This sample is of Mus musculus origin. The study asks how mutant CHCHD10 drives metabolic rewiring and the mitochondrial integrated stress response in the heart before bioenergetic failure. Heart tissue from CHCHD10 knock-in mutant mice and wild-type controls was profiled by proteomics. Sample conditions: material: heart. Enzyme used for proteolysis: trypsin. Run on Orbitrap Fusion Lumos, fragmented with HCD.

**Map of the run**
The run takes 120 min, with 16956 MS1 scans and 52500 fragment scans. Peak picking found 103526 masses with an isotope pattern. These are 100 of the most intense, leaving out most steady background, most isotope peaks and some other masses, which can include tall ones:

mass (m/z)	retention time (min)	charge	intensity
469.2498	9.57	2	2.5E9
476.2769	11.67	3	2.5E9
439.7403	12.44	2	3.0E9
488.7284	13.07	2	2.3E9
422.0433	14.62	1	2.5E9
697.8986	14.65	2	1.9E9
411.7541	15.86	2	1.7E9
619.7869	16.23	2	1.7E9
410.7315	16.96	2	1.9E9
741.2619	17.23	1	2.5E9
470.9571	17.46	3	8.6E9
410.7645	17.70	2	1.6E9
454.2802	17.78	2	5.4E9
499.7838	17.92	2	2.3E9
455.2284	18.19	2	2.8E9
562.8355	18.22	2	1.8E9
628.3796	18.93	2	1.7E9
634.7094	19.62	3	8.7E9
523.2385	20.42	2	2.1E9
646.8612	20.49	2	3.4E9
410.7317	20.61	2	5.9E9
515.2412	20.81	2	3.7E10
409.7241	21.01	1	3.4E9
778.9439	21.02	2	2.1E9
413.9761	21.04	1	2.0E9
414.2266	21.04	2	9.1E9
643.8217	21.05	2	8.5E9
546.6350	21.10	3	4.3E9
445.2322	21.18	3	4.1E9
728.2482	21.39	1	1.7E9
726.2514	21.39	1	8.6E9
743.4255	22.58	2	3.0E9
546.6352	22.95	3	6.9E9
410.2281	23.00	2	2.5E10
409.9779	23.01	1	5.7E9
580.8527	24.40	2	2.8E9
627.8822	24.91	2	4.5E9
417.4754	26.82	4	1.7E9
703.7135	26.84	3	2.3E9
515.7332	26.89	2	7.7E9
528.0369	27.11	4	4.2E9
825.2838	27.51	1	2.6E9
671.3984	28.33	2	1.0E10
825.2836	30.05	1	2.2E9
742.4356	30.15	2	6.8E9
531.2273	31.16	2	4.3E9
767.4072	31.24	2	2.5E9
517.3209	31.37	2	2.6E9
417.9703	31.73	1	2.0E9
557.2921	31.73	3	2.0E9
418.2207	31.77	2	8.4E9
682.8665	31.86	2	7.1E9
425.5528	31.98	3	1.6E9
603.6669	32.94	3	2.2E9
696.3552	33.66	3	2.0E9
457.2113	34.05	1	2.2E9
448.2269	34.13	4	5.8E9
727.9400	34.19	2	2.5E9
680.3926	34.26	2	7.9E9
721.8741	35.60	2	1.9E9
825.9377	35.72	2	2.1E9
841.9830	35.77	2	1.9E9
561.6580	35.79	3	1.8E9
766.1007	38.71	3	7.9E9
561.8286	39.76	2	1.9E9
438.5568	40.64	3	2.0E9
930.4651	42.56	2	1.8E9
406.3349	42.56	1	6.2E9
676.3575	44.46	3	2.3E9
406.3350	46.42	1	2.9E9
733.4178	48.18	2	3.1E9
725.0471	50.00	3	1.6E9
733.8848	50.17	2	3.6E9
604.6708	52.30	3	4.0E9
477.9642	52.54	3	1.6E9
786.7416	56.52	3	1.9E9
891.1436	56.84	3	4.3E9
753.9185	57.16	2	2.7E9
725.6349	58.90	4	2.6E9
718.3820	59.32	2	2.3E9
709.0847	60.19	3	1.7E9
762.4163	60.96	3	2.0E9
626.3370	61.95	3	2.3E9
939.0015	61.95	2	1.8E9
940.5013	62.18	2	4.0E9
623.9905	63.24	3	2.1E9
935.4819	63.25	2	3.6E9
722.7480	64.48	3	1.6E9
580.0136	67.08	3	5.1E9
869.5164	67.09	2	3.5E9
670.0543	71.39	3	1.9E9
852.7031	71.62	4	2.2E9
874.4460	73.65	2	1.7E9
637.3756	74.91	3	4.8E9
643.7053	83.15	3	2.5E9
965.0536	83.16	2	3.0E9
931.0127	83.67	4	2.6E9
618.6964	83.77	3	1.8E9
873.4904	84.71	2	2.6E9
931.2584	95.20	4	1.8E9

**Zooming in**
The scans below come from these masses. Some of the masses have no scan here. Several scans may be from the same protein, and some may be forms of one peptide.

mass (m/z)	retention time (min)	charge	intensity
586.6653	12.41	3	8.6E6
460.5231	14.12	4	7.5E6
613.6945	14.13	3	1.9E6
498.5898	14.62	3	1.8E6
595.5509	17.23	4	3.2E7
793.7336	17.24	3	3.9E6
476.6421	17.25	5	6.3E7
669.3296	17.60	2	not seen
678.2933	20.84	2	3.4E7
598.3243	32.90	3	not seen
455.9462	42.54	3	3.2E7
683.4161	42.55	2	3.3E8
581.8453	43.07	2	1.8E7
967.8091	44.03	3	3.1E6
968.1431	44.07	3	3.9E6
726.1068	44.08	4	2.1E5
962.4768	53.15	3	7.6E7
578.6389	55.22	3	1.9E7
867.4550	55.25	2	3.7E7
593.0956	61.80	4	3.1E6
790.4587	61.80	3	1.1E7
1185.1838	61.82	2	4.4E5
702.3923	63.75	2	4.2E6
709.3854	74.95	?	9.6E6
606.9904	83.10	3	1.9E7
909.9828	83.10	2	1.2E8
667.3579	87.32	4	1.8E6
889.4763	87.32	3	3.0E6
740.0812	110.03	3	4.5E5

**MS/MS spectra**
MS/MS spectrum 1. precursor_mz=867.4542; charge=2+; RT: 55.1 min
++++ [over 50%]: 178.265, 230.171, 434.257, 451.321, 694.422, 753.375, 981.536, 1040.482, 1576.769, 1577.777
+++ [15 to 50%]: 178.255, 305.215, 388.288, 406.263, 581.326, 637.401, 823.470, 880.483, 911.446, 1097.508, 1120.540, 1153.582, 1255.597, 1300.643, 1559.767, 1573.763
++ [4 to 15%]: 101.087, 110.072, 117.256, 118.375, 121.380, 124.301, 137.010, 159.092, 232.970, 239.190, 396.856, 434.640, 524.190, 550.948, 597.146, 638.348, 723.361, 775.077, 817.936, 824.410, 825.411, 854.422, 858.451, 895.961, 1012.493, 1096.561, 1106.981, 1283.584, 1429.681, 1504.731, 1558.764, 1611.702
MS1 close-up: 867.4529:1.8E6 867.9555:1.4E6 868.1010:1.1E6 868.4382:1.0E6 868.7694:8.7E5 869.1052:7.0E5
Peptide: [TMTpro]-EFGDTGEGWK[TMTpro]
How sure: confident
Labelled peaks: 451.321 (y1 +K[TMTpro]), 637.401 (y2 +W), 694.422 (y3 +G), 823.470 (y4 +E), 880.483 (y5 +G), 981.536 (y6 +T), 1096.561 (y7 +D), 1153.582 (y8 +G), 1300.643 (y9 +F), 434.257 (b1 +[TMTpro]-E), 581.326 (b2 +F), 638.348 (b3 +G), 753.375 (b4 +D), 854.422 (b5 +T), 911.446 (b6 +G), 1040.482 (b7 +E), 1097.508 (b8 +G), 1283.584 (b9 +W), 406.263 (a1), 1012.493 (a7), 1255.597 (a9), 858.451 (precursor-H2O²⁺), 159.092 (W immonium), 305.215 (tag ion)

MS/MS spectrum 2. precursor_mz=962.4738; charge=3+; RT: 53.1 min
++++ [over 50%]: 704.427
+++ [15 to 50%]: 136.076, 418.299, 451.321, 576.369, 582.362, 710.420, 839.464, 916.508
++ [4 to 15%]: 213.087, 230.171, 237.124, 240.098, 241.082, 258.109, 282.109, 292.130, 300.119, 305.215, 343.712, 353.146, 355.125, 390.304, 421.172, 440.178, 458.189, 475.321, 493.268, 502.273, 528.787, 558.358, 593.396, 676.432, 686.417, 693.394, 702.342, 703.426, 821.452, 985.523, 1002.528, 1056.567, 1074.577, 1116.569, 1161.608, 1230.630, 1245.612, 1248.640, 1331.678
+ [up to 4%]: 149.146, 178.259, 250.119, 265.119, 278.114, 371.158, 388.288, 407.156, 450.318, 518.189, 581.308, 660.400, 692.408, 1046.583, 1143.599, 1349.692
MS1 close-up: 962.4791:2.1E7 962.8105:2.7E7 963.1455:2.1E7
Peptide: [TMTpro]-LGTQPDSASSTYQENYEQMK[TMTpro]
How sure: confident
Labelled peaks: 451.321 (y1 +K[TMTpro]), 582.362 (y2 +M), 710.420 (y3 +Q), 839.464 (y4 +E), 1002.528 (y5 +Y), 1116.569 (y6 +N), 1245.612 (y7 +E), 418.299 (b1 +[TMTpro]-L), 475.321 (b2 +G), 576.369 (b3 +T), 704.427 (b4 +Q), 916.508 (b6 +PD), 1074.577 (b8 +SA), 1161.608 (b9 +S), 1248.640 (b10 +S), 1349.692 (b11 +T), 692.408 (y3-H2O), 693.394 (y3-NH3), 821.452 (y4-H2O), 558.358 (b3-H2O), 686.417 (b4-H2O), 985.523 (b7-H2O), 1056.567 (b8-H2O), 1143.599 (b9-H2O), 1230.630 (b10-H2O), 1331.678 (b11-H2O), 390.304 (a1), 676.432 (a4), 1046.583 (a8), 213.087 (int. PD), 237.124 (int. TY-CO), 240.098 (int. QE-H2O), 250.119 (int. NY-CO), 258.109 (int. QE), 265.119 (int. TY), 278.114 (int. NY), 282.109 (int. PDS-H2O), 292.130 (int. YQ), 300.119 (int. PDS), 371.158 (int. PDSA), 407.156 (int. ENY), 421.172 (int. YQE), 458.189 (int. PDSAS), 136.076 (Y immonium), 305.215 (tag ion)

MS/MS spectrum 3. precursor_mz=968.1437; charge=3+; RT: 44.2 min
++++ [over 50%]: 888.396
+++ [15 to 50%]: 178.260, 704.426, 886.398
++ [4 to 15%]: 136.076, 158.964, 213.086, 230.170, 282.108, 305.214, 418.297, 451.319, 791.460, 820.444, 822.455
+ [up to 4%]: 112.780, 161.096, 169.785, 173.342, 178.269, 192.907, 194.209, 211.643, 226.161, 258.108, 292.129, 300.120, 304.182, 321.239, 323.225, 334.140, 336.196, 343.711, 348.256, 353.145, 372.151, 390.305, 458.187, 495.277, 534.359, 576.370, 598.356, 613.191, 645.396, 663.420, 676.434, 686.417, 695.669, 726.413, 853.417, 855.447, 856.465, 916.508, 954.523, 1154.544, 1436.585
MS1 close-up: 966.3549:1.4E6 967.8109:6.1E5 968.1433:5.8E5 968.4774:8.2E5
Peptide: [TMTpro]-LGTQPDSASSTYQENYEQM[Oxidation]K[TMTpro] selected as M+1
How sure: fairly confident
Labelled peaks: 451.319 (y1 +K[TMTpro]), 226.161 (y1²⁺), 598.356 (y2 +M[Oxidation]), 726.413 (y3 +Q), 855.447 (y4 +E), 418.297 (b1 +[TMTpro]-L), 576.370 (b3 +GT), 704.426 (b4 +Q), 916.508 (b6 +PD), 534.359 (y2-CH4SO), 791.460 (y4-CH4SO), 954.523 (y5-CH4SO), 686.417 (b4-H2O), 390.305 (a1), 676.434 (a4), 282.108 (int. PDS-H2O), 300.120 (int. PDS), 372.151 (int. QEN), 458.187 (int. PDSAS), 136.076 (Y immonium), 305.214 (tag ion)

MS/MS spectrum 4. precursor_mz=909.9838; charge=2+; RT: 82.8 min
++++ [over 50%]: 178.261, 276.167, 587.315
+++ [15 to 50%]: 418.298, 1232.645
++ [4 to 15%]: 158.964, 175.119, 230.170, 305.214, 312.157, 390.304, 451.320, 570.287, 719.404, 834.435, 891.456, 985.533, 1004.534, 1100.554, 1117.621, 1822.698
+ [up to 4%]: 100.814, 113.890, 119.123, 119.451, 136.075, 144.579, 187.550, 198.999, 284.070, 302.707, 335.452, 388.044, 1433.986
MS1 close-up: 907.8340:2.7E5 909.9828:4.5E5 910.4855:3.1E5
Peptide: [TMTpro]-LWDDGIIDPVDTR
How sure: confident
Labelled peaks: 175.119 (y1 +R), 276.167 (y2 +T), 587.315 (y5 +PVD), 985.533 (y9), 1100.554 (y10 +D), 418.298 (b1 +[TMTpro]-L), 719.404 (b3 +WD), 834.435 (b4 +D), 891.456 (b5 +G), 1004.534 (b6 +I), 1117.621 (b7 +I), 1232.645 (b8 +D), 570.287 (y5-NH3), 390.304 (a1), 312.157 (int. DPV), 305.214 (tag ion)

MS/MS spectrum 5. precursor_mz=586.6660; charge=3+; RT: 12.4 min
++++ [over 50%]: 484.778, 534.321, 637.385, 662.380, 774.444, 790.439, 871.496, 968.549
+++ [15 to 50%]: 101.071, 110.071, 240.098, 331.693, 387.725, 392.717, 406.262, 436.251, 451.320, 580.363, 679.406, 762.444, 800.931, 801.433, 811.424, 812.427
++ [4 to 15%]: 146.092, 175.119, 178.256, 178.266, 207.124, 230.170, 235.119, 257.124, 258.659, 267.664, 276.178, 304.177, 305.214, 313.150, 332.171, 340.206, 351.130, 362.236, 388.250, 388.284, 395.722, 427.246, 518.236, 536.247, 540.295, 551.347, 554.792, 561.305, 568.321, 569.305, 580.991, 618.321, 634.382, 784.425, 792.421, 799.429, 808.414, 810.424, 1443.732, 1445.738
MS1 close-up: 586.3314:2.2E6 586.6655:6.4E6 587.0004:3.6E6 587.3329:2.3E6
Peptide: [TMTpro]-TQQQPPHGEK[TMTpro]
How sure: confident
Labelled peaks: 451.320 (y1 +K[TMTpro]), 580.363 (y2 +E), 637.385 (y3 +G), 774.444 (y4 +H), 387.725 (y4²⁺), 871.496 (y5 +P), 436.251 (y5²⁺), 968.549 (y6 +P), 484.778 (y6²⁺), 406.262 (b1 +[TMTpro]-T), 534.321 (b2 +Q), 662.380 (b3 +Q), 790.439 (b4 +Q), 561.305 (b7²⁺ +PPH), 427.246 (y5-H2O²⁺), 540.295 (y7-NH3²⁺), 634.382 (a3), 762.444 (a4), 580.991 (precursor-NH3³⁺), 207.124 (int. PH-CO), 235.119 (int. PH), 257.124 (int. QQ), 332.171 (int. PPH), 518.236 (int. PPHGE), 101.071 (Q immonium), 110.071 (H immonium), 305.214 (tag ion)

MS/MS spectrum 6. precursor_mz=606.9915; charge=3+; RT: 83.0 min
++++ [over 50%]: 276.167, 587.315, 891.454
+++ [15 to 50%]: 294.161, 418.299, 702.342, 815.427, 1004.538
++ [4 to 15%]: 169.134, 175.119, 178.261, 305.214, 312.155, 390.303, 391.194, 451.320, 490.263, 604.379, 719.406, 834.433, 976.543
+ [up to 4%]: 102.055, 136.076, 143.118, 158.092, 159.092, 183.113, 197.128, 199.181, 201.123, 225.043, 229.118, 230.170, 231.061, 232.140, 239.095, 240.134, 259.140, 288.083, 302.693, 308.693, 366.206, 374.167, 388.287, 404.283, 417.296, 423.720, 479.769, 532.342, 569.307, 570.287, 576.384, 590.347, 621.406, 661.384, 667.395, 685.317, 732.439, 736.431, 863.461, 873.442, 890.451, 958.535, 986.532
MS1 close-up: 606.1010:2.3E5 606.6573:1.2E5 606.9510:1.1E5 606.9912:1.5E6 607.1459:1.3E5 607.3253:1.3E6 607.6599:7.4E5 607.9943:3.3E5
The same neutral mass as scan 4, in a different charge state and at about the same time. Shared peaks include scan 4's b1, b3, b4, b5, b6, y1, y2 and y5.
Peptide: [TMTpro]-LWDDGIIDPVDTR
How sure: confident
Labelled peaks: 175.119 (y1 +R), 276.167 (y2 +T), 391.194 (y3 +D), 490.263 (y4 +V), 587.315 (y5 +P), 294.161 (y5²⁺), 702.342 (y6 +D), 815.427 (y7 +I), 418.299 (b1 +[TMTpro]-L), 604.379 (b2 +W), 719.406 (b3 +D), 834.433 (b4 +D), 891.454 (b5 +G), 1004.538 (b6 +I), 158.092 (y1-NH3), 259.140 (y2-NH3), 374.167 (y3-NH3), 569.307 (y5-H2O), 570.287 (y5-NH3), 685.317 (y6-NH3), 873.442 (b5-H2O), 986.532 (b6-H2O), 390.303 (a1), 576.384 (a2), 863.461 (a5), 976.543 (a6), 169.134 (int. PV-CO), 197.128 (int. PV), 201.123 (int. ID-CO), 229.118 (int. ID), 231.061 (int. DD), 288.083 (int. DDG), 312.155 (int. DPV), 159.092 (W immonium), 305.214 (tag ion)

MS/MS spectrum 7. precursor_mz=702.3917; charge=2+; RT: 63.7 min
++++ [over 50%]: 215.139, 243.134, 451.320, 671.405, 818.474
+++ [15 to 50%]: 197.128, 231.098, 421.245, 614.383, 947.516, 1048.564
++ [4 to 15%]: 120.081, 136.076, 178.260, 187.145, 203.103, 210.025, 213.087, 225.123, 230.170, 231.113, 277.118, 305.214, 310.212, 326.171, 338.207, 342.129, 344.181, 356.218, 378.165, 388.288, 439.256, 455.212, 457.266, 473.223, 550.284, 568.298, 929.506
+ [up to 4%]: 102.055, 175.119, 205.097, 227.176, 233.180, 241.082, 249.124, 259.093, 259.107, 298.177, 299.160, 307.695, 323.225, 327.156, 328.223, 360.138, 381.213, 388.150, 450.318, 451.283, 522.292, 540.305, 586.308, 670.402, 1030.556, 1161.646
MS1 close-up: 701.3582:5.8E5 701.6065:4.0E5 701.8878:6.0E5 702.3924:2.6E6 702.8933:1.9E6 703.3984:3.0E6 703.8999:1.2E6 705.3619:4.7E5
Peptide: ELLTEFGYK[TMTpro]
How sure: confident
Labelled peaks: 451.320 (y1 +K[TMTpro]), 614.383 (y2 +Y), 671.405 (y3 +G), 818.474 (y4 +F), 947.516 (y5 +E), 1048.564 (y6 +T), 1161.646 (y7 +L), 243.134 (b2 +EL), 356.218 (b3 +L), 457.266 (b4 +T), 586.308 (b5 +E), 929.506 (y5-H2O), 1030.556 (y6-H2O), 225.123 (b2-H2O), 338.207 (b3-H2O), 439.256 (b4-H2O), 568.298 (b5-H2O), 102.055 (a1), 215.139 (a2), 328.223 (a3), 203.103 (int. TE-CO), 205.097 (int. FG), 213.087 (int. TE-H2O), 227.176 (int. LL), 231.098 (int. TE), 249.124 (int. EF-CO), 259.107 (int. EF-H2O), 277.118 (int. EF), 326.171 (int. LTE-H2O), 344.181 (int. LTE), 378.165 (int. TEF), 120.081 (F immonium), 136.076 (Y immonium), 305.214 (tag ion)

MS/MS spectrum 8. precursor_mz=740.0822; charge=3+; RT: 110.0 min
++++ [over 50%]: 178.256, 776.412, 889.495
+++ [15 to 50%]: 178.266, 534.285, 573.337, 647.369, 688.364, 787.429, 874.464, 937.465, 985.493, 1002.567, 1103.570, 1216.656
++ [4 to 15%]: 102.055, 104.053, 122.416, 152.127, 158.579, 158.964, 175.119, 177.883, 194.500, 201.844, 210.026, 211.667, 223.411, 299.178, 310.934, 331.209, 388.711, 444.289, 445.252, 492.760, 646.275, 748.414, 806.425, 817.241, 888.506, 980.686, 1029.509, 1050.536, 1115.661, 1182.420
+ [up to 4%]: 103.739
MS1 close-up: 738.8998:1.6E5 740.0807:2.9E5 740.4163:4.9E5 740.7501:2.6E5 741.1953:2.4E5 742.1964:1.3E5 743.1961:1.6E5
Peptide: [TMTpro]-DNLELILTQSVDEIGVR
How sure: confident
Labelled peaks: 175.119 (y1 +R), 331.209 (y3 +GV), 444.289 (y4 +I), 573.337 (y5 +E), 688.364 (y6 +D), 787.429 (y7 +V), 874.464 (y8 +S), 1103.570 (y10 +TQ), 1216.656 (y11 +L), 534.285 (b2 +[TMTpro]-DN), 647.369 (b3 +L), 776.412 (b4 +E), 889.495 (b5 +L), 1115.661 (b7 +IL), 985.493 (y9-NH3), 492.760 (y9-H2O²⁺), 748.414 (a4), 102.055 (E immonium)

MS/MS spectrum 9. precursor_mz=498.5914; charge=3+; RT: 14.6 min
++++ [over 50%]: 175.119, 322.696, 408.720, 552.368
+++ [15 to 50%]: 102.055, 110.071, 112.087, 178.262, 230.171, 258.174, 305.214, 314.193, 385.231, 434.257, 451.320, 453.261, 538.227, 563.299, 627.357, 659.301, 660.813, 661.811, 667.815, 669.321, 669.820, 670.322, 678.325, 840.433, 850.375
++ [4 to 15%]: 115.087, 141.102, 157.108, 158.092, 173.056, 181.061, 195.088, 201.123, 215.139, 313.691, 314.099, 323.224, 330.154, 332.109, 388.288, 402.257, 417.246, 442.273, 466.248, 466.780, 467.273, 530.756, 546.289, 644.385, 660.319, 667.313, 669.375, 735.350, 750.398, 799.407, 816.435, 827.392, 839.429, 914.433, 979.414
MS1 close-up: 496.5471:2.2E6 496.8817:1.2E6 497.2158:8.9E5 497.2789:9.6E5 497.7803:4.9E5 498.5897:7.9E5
Peptide: [TMTpro]-EEDGDELARR
How sure: confident
Labelled peaks: 175.119 (y1 +R), 402.257 (y3 +AR), 258.174 (y4²⁺ +L), 644.385 (y5 +E), 322.696 (y5²⁺), 816.435 (y7 +GD), 408.720 (y7²⁺), 530.756 (y9²⁺ +ED), 434.257 (b1 +[TMTpro]-E), 563.299 (b2 +E), 678.325 (b3 +D), 735.350 (b4 +G), 850.375 (b5 +D), 979.414 (b6 +E), 660.319 (b9²⁺ +LAR), 157.108 (y1-H2O), 158.092 (y1-NH3), 314.193 (y2-NH3), 385.231 (y3-NH3), 627.357 (y5-NH3), 313.691 (y5-H2O²⁺), 799.407 (y7-NH3), 914.433 (y8-NH3), 173.056 (int. DG), 102.055 (E immonium), 112.087 (R-NH3 immonium), 305.214 (tag ion)

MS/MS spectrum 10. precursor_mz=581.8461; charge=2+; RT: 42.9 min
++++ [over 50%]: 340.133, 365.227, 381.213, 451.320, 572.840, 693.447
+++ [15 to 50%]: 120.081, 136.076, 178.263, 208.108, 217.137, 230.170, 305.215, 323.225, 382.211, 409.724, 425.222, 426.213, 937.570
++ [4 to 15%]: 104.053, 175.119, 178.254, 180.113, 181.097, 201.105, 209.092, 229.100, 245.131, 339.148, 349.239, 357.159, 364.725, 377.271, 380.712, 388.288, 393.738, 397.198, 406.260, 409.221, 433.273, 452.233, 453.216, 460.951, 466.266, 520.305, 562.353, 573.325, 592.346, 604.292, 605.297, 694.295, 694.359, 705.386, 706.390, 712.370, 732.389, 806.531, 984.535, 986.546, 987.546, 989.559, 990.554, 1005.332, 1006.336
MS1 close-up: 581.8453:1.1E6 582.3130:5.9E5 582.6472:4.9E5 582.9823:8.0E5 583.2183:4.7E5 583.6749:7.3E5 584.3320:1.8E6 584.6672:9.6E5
Peptide: QPMILEK[TMTpro]
How sure: fairly confident
Labelled peaks: 451.320 (y1 +K[TMTpro]), 693.447 (y3 +LE), 806.531 (y4 +I), 937.570 (y5 +M), 357.159 (b3 +QPM), 712.370 (b6 +ILE), 562.353 (y2-H2O), 208.108 (b2-H2O), 209.092 (b2-NH3), 339.148 (b3-H2O), 340.133 (b3-NH3), 452.233 (b4-H2O), 453.216 (b4-NH3), 694.359 (b6-H2O), 572.840 (precursor-H2O²⁺), 104.053 (M immonium), 305.215 (tag ion)

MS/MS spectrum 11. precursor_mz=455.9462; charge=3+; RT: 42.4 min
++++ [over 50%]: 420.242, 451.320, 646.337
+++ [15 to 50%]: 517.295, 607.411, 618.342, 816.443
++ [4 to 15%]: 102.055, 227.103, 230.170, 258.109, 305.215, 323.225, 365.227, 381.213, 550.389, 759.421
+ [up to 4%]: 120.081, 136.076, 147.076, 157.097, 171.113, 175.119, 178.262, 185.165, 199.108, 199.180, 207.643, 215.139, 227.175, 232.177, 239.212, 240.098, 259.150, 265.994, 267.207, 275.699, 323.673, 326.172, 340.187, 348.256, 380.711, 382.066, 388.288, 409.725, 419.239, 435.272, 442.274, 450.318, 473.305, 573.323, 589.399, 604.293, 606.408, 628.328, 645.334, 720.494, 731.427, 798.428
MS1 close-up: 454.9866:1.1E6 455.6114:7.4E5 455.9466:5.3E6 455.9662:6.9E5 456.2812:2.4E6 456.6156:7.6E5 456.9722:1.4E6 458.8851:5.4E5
Peptide: [TMTpro]-DPELGVK[TMTpro]
How sure: confident
Labelled peaks: 451.320 (y1 +K[TMTpro]), 550.389 (y2 +V), 275.699 (y2²⁺), 607.411 (y3 +G), 720.494 (y4 +L), 420.242 (b1 +[TMTpro]-D), 517.295 (b2 +P), 646.337 (b3 +E), 759.421 (b4 +L), 816.443 (b5 +G), 589.399 (y3-H2O), 628.328 (b3-H2O), 798.428 (b5-H2O), 618.342 (a3), 731.427 (a4), 157.097 (int. GV), 171.113 (int. LG), 199.108 (int. PE-CO), 227.103 (int. PE), 340.187 (int. PEL), 102.055 (E immonium), 305.215 (tag ion)

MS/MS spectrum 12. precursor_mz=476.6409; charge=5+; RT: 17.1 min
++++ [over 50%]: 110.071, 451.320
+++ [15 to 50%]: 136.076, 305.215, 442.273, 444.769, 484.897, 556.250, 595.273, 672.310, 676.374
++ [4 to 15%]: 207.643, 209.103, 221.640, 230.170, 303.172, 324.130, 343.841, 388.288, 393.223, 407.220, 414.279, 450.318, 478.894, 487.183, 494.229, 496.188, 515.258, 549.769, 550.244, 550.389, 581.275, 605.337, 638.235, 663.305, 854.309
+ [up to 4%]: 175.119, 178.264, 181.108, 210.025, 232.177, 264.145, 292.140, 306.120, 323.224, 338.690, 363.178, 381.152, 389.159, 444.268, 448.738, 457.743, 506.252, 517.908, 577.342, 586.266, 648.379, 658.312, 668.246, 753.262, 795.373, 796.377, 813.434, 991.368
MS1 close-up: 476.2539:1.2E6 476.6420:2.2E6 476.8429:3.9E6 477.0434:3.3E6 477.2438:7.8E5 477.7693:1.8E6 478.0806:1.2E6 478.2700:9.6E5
Peptide: [TMTpro]-HYAHTDC[Carbamidomethyl]PGHADYVK[TMTpro]
How sure: confident
Labelled peaks: 451.320 (y1 +K[TMTpro]), 550.389 (y2 +V), 442.273 (b1 +[TMTpro]-H), 221.640 (b1²⁺), 605.337 (b2 +Y), 303.172 (b2²⁺), 676.374 (b3 +A), 338.690 (b3²⁺), 813.434 (b4 +H), 407.220 (b4²⁺), 457.743 (b5²⁺ +T), 515.258 (b6²⁺ +D), 343.841 (b6³⁺), 595.273 (b7²⁺ +C[Carbamidomethyl]), 672.310 (b9²⁺ +PG), 494.229 (b10³⁺ +H), 517.908 (b11³⁺ +A), 556.250 (b12³⁺ +D), 448.738 (b5-H2O²⁺), 506.252 (b6-H2O²⁺), 586.266 (b7-H2O²⁺), 663.305 (b9-H2O²⁺), 414.279 (a1), 577.342 (a2), 648.379 (a3), 181.108 (int. AH-CO), 209.103 (int. AH), 292.140 (int. PGH), 324.130 (int. HAD), 363.178 (int. PGHA), 381.152 (int. GHAD), 110.071 (H immonium), 136.076 (Y immonium), 305.215 (tag ion)

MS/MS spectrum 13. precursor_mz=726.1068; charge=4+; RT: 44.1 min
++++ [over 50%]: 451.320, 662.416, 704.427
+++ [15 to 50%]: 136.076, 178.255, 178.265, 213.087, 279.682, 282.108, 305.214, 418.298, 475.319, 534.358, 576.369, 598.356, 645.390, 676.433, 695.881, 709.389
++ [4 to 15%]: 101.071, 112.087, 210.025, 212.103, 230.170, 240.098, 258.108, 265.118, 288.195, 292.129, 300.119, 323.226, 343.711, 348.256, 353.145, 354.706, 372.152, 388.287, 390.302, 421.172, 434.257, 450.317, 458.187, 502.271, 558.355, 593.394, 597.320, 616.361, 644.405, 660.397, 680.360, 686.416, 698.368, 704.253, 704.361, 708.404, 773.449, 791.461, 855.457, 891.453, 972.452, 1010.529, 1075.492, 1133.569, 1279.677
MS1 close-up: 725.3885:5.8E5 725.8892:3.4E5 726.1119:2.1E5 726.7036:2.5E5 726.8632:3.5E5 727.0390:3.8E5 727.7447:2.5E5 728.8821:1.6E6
Compared with scan 2, the neutral mass is about 16.00 Da heavier. Recurring here: scan 2's b1, b2, b3, b4 and y1. Moved by the same mass: that scan's y2 to 598.356, y4 to 855.457.
Peptide: [TMTpro]-LGTQPDSASSTYQENYEQM[Oxidation]K[TMTpro]
How sure: fairly confident
Labelled peaks: 451.320 (y1 +K[TMTpro]), 598.356 (y2 +M[Oxidation]), 855.457 (y4 +EQ), 418.298 (b1 +[TMTpro]-L), 475.319 (b2 +G), 576.369 (b3 +T), 704.427 (b4 +Q), 534.358 (y2-CH4SO), 662.416 (y3-CH4SO), 708.404 (y3-H2O), 709.389 (y3-NH3), 791.461 (y4-CH4SO), 558.355 (b3-H2O), 686.416 (b4-H2O), 390.302 (a1), 676.433 (a4), 282.108 (int. PDS-H2O), 300.119 (int. PDS), 372.152 (int. QEN), 421.172 (int. YQE), 458.187 (int. PDSAS), 101.071 (Q immonium), 136.076 (Y immonium), 305.214 (tag ion)

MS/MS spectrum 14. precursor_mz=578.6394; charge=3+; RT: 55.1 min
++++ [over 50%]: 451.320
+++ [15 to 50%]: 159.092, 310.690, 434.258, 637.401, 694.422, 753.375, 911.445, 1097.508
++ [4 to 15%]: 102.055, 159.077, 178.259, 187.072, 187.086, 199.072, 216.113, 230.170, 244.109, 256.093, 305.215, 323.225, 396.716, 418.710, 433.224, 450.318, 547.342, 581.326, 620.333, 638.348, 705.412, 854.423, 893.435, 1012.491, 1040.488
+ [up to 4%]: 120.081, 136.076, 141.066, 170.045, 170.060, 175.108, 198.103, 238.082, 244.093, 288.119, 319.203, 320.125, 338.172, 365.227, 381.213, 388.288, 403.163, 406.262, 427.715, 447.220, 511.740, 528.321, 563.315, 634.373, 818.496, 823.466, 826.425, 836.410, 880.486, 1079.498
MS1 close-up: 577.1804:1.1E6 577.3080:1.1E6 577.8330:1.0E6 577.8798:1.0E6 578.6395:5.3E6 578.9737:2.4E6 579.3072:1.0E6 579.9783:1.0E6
Same neutral mass as scan 1, in a different charge state and at about the same time. Shared peaks include that scan's b6, b7, b8, y1, y2, y3, y4 and y5.
Peptide: [TMTpro]-EFGDTGEGWK[TMTpro]
How sure: confident
Labelled peaks: 451.320 (y1 +K[TMTpro]), 637.401 (y2 +W), 319.203 (y2²⁺), 694.422 (y3 +G), 823.466 (y4 +E), 880.486 (y5 +G), 434.258 (b1 +[TMTpro]-E), 581.326 (b2 +F), 638.348 (b3 +G), 753.375 (b4 +D), 854.423 (b5 +T), 911.445 (b6 +G), 1040.488 (b7 +E), 1097.508 (b8 +G), 310.690 (y2-NH3²⁺), 563.315 (b2-H2O), 620.333 (b3-H2O), 836.410 (b5-H2O), 893.435 (b6-H2O), 1079.498 (b8-H2O), 406.262 (a1), 826.425 (a5), 1012.491 (a7), 141.066 (int. TG-H2O), 159.077 (int. TG), 187.072 (int. GE), 216.113 (int. GW-CO), 244.093 (int. GEG), 244.109 (int. GW), 288.119 (int. TGE), 320.125 (int. FGD), 102.055 (E immonium), 120.081 (F immonium), 159.092 (W immonium), 305.215 (tag ion)

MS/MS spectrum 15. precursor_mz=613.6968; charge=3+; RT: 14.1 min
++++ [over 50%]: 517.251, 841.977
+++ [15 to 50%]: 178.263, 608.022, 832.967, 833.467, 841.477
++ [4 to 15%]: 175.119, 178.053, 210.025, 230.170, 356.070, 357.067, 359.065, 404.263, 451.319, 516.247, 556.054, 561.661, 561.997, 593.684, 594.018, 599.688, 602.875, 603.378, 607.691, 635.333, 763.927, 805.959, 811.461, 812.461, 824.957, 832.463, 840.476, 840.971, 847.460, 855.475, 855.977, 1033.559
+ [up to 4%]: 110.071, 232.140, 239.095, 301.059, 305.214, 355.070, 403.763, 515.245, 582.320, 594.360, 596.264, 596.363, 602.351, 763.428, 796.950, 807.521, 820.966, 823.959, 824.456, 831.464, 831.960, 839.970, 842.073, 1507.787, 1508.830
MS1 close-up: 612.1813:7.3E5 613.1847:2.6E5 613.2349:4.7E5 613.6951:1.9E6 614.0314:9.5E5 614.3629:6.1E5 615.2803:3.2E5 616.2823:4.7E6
Peptide: [TMTpro]-SQDRLEAQK[TMTpro]R
How sure: fairly confident
Labelled peaks: 175.119 (y1 +R), 403.763 (y4²⁺ +AQK[TMTpro]), 602.875 (y7²⁺ +RLE), 635.333 (b3 +[TMTpro]-SQD), 1033.559 (b6 +RLE), 594.360 (y7-NH3²⁺), 607.691 (precursor-H2O³⁺), 608.022 (precursor-NH3³⁺), 305.214 (tag ion), 603.378 (y7²⁺ isotope)

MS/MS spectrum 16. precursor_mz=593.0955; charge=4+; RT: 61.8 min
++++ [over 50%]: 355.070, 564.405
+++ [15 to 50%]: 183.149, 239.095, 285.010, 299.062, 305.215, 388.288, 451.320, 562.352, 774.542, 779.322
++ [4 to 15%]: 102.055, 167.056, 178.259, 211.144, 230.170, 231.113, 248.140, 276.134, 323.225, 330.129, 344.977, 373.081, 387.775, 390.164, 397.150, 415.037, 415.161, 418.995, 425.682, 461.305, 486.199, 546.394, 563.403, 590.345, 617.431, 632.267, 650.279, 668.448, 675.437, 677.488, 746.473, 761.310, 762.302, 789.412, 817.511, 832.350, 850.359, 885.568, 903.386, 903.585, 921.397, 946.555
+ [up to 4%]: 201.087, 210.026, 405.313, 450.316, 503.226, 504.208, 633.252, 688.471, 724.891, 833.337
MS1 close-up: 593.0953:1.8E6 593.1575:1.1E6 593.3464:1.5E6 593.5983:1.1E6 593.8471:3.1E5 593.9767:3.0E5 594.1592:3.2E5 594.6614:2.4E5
Peptide: QFSSAEEAALK[TMTpro]EPIIK[TMTpro]
How sure: confident
Labelled peaks: 451.320 (y1 +K[TMTpro]), 564.405 (y2 +I), 677.488 (y3 +I), 774.542 (y4 +P), 387.775 (y4²⁺), 903.585 (y5 +E), 668.448 (y6²⁺ +K[TMTpro]), 276.134 (b2 +QF), 650.279 (b6), 779.322 (b7 +E), 850.359 (b8 +A), 921.397 (b9 +A), 546.394 (y2-H2O), 885.568 (y5-H2O), 503.226 (b5-H2O), 504.208 (b5-NH3), 632.267 (b6-H2O), 633.252 (b6-NH3), 761.310 (b7-H2O), 762.302 (b7-NH3), 832.350 (b8-H2O), 833.337 (b8-NH3), 903.386 (b9-H2O), 724.891 (b11-H2O²⁺), 789.412 (b12-H2O²⁺), 248.140 (a2), 330.129 (int. AEE), 617.431 (int. ALK[TMTpro]), 675.437 (int. LK[TMTpro]E), 688.471 (int. AALK[TMTpro]), 746.473 (int. ALK[TMTpro]E), 102.055 (E immonium), 305.215 (tag ion)

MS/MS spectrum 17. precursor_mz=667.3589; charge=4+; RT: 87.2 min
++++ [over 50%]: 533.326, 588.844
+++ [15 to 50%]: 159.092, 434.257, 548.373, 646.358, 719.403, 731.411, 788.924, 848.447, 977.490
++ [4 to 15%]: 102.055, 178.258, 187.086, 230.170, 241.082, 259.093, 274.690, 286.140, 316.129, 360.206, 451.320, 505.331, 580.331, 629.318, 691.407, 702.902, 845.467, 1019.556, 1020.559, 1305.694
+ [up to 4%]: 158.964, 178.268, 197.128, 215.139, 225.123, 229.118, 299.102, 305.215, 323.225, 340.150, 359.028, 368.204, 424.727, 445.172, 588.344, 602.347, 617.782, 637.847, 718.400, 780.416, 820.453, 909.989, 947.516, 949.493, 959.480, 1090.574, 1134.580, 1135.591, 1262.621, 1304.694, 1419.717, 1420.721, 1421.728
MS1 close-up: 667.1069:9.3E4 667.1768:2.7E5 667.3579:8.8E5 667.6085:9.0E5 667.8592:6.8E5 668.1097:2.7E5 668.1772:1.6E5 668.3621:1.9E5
Peptide: [TMTpro]-EVWEELDGLDPNRFNPK[TMTpro]
How sure: confident
Labelled peaks: 451.320 (y1 +K[TMTpro]), 548.373 (y2 +P), 274.690 (y2²⁺), 588.844 (y7²⁺), 646.358 (y8²⁺ +D), 702.902 (y9²⁺ +L), 731.411 (y10²⁺ +G), 788.924 (y11²⁺ +D), 845.467 (y12²⁺ +L), 909.989 (y13²⁺ +E), 434.257 (b1 +[TMTpro]-E), 533.326 (b2 +V), 719.403 (b3 +W), 848.447 (b4 +E), 977.490 (b5 +E), 1090.574 (b6 +L), 1262.621 (b8 +DG), 580.331 (y7-NH3²⁺), 637.847 (y8-NH3²⁺), 780.416 (y11-NH3²⁺), 959.480 (b5-H2O), 505.331 (a2), 691.407 (a3), 820.453 (a4), 949.493 (a5), 229.118 (int. LD), 241.082 (int. EE-H2O), 259.093 (int. EE), 286.140 (int. LDG), 316.129 (int. WE), 368.204 (int. PNR), 445.172 (int. WEE), 629.318 (int. PNRFN), 102.055 (E immonium), 159.092 (W immonium), 305.215 (tag ion)

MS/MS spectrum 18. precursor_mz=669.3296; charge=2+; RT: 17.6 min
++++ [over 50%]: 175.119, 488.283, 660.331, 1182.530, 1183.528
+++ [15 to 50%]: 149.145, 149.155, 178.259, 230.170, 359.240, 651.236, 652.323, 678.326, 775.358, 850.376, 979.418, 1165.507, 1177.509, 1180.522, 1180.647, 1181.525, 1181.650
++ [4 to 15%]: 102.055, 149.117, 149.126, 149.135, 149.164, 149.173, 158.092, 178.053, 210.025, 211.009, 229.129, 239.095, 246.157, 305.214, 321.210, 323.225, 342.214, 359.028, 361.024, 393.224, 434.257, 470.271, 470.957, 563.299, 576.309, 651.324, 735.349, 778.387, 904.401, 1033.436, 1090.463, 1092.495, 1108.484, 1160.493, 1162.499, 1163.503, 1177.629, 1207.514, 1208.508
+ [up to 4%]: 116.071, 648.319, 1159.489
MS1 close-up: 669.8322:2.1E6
Compared with scan 9, the neutral mass is about 156.11 Da lighter. Recurring here: that scan's b1, b2, b3, b4, b5, b6 and y1. Moved by the same mass: that scan's y3 to 246.157 (y2 here), y5 to 488.283 (y4 here), y7 to 660.331 (y6 here).
Peptide: [TMTpro]-EEDGDELAR
How sure: confident
Labelled peaks: 175.119 (y1 +R), 246.157 (y2 +A), 359.240 (y3 +L), 488.283 (y4 +E), 660.331 (y6 +GD), 775.358 (y7 +D), 904.401 (y8 +E), 434.257 (b1 +[TMTpro]-E), 563.299 (b2 +E), 678.326 (b3 +D), 735.349 (b4 +G), 850.376 (b5 +D), 979.418 (b6 +E), 1092.495 (b7 +L), 158.092 (y1-NH3), 229.129 (y2-NH3), 342.214 (y3-NH3), 470.271 (y4-H2O), 102.055 (E immonium), 305.214 (tag ion)

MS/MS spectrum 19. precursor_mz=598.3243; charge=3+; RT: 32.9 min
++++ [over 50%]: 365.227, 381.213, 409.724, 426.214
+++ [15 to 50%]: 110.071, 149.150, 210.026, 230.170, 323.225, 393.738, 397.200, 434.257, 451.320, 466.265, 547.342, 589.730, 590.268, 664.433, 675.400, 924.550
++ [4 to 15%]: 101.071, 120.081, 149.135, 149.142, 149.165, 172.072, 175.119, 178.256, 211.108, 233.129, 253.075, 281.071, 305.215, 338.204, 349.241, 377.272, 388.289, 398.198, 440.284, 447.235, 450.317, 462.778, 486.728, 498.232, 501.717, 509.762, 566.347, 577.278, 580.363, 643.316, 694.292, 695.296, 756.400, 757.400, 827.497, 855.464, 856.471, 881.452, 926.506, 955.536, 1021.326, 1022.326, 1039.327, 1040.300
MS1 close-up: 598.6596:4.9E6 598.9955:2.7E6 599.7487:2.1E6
Peptide: [TMTpro]-ELQQAVLQM[Oxidation]EQR
How sure: fairly confident
Labelled peaks: 175.119 (y1 +R), 434.257 (b1 +[TMTpro]-E), 547.342 (b2 +L), 675.400 (b3 +Q), 643.316 (y5-CH4SO), 756.400 (y6-CH4SO), 855.464 (y7-CH4SO), 926.506 (y8-CH4SO), 856.471 (b5-H2O), 955.536 (b6-H2O), 101.071 (Q immonium), 305.215 (tag ion)

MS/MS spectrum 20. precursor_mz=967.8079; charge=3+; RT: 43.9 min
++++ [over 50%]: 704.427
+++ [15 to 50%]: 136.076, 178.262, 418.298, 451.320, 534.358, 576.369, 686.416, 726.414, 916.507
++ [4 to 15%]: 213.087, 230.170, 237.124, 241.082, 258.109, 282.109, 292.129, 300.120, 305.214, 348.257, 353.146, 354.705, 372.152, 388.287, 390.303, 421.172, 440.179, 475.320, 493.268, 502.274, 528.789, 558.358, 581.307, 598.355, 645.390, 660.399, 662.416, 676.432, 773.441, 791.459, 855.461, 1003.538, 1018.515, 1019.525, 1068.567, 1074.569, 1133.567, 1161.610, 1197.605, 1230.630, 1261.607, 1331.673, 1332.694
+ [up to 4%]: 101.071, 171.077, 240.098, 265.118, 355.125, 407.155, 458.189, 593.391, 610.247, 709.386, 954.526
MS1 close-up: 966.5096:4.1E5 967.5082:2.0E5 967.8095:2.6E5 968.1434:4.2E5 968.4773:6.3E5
Same neutral mass as scan 13, in a different charge state and at about the same time. The peaks in common include scan 13's b1, b2, b3, b4, y1, y2 and y4.
Peptide: [TMTpro]-LGTQPDSASSTYQENYEQM[Oxidation]K[TMTpro]
How sure: confident
Labelled peaks: 451.320 (y1 +K[TMTpro]), 598.355 (y2 +M[Oxidation]), 726.414 (y3 +Q), 855.461 (y4 +E), 1018.515 (y5 +Y), 1261.607 (y7 +EN), 418.298 (b1 +[TMTpro]-L), 475.320 (b2 +G), 576.369 (b3 +T), 704.427 (b4 +Q), 916.507 (b6 +PD), 1003.538 (b7 +S), 1074.569 (b8 +A), 1161.610 (b9 +S), 534.358 (y2-CH4SO), 662.416 (y3-CH4SO), 709.386 (y3-NH3), 791.459 (y4-CH4SO), 954.526 (y5-CH4SO), 1068.567 (y6-CH4SO), 1197.605 (y7-CH4SO), 558.358 (b3-H2O), 686.416 (b4-H2O), 1230.630 (b10-H2O), 1331.673 (b11-H2O), 390.303 (a1), 676.432 (a4), 213.087 (int. PD), 237.124 (int. TY-CO), 240.098 (int. QE-H2O), 258.109 (int. QE), 265.118 (int. TY), 282.109 (int. PDS-H2O), 292.129 (int. YQ), 300.120 (int. PDS), 372.152 (int. QEN), 407.155 (int. ENY), 421.172 (int. YQE), 458.189 (int. PDSAS), 101.071 (Q immonium), 136.076 (Y immonium), 305.214 (tag ion), 1019.525 (y5 isotope)

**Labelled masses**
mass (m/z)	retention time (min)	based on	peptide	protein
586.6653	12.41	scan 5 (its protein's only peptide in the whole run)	[TMTpro]-TQQQPPHGEK[TMTpro]	Vars1 (rests on one peptide)
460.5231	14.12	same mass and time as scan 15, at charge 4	[TMTpro]-SQDRLEAQK[TMTpro]R	Nucb1
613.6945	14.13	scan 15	[TMTpro]-SQDRLEAQK[TMTpro]R	Nucb1
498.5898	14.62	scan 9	[TMTpro]-EEDGDELARR	Cpox
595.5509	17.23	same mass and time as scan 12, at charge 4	[TMTpro]-HYAHTDC[Carbamidomethyl]PGHADYVK[TMTpro]	Tufm
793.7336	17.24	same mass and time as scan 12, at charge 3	[TMTpro]-HYAHTDC[Carbamidomethyl]PGHADYVK[TMTpro]	Tufm
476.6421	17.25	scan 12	[TMTpro]-HYAHTDC[Carbamidomethyl]PGHADYVK[TMTpro]	Tufm
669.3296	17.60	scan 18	[TMTpro]-EEDGDELAR	Cpox
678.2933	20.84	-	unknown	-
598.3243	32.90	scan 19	[TMTpro]-ELQQAVLQM[Oxidation]EQR	Nucb1
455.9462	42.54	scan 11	[TMTpro]-DPELGVK[TMTpro]	Tufm
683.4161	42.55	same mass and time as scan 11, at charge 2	[TMTpro]-DPELGVK[TMTpro]	Tufm
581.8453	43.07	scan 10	QPMILEK[TMTpro]	Tufm
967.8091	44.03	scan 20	[TMTpro]-LGTQPDSASSTYQENYEQM[Oxidation]K[TMTpro]	Mccc2
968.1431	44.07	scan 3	[TMTpro]-LGTQPDSASSTYQENYEQM[Oxidation]K[TMTpro] selected as M+1	Mccc2
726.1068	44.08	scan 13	[TMTpro]-LGTQPDSASSTYQENYEQM[Oxidation]K[TMTpro]	Mccc2
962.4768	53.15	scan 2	[TMTpro]-LGTQPDSASSTYQENYEQMK[TMTpro]	Mccc2
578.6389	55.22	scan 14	[TMTpro]-EFGDTGEGWK[TMTpro]	Nucb1
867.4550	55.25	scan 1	[TMTpro]-EFGDTGEGWK[TMTpro]	Nucb1
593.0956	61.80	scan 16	QFSSAEEAALK[TMTpro]EPIIK[TMTpro]	Mccc2
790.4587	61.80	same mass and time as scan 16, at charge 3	QFSSAEEAALK[TMTpro]EPIIK[TMTpro]	Mccc2
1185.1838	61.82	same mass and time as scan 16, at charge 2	QFSSAEEAALK[TMTpro]EPIIK[TMTpro]	Mccc2
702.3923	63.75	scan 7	ELLTEFGYK[TMTpro]	Tufm
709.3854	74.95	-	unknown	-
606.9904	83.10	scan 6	[TMTpro]-LWDDGIIDPVDTR	Mccc2
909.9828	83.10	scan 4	[TMTpro]-LWDDGIIDPVDTR	Mccc2
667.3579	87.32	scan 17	[TMTpro]-EVWEELDGLDPNRFNPK[TMTpro]	Nucb1
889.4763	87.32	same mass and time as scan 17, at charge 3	[TMTpro]-EVWEELDGLDPNRFNPK[TMTpro]	Nucb1
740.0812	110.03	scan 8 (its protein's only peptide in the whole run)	[TMTpro]-DNLELILTQSVDEIGVR	Mrpl9 (rests on one peptide)

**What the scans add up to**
- Scans 1, 14, 15, 17 and 19: 4 peptides of Nucleobindin-1 (Nucb1, Q02819). These scans cover residues 229-245, 324-333 and 377-398 of its 459 residues.
- Scans 2, 3, 4, 6, 13, 16 and 20: 3 peptides of Methylcrotonoyl-CoA carboxylase beta chain, mitochondrial (Mccc2, Q3ULD5). These scans cover residues 31-50, 496-511 and 526-538 of its 563 residues.
- Scans 7, 10, 11 and 12: 4 peptides of Elongation factor Tu, mitochondrial (Tufm, Q8BFR5). These scans cover residues 121-135, 201-209, 228-234 and 412-418 of its 452 residues.
- Scans 9 and 18: 2 peptides of Oxygen-dependent coproporphyrinogen-III oxidase, mitochondrial (Cpox, P36552). These scans cover residues 106-115 of its 443 residues.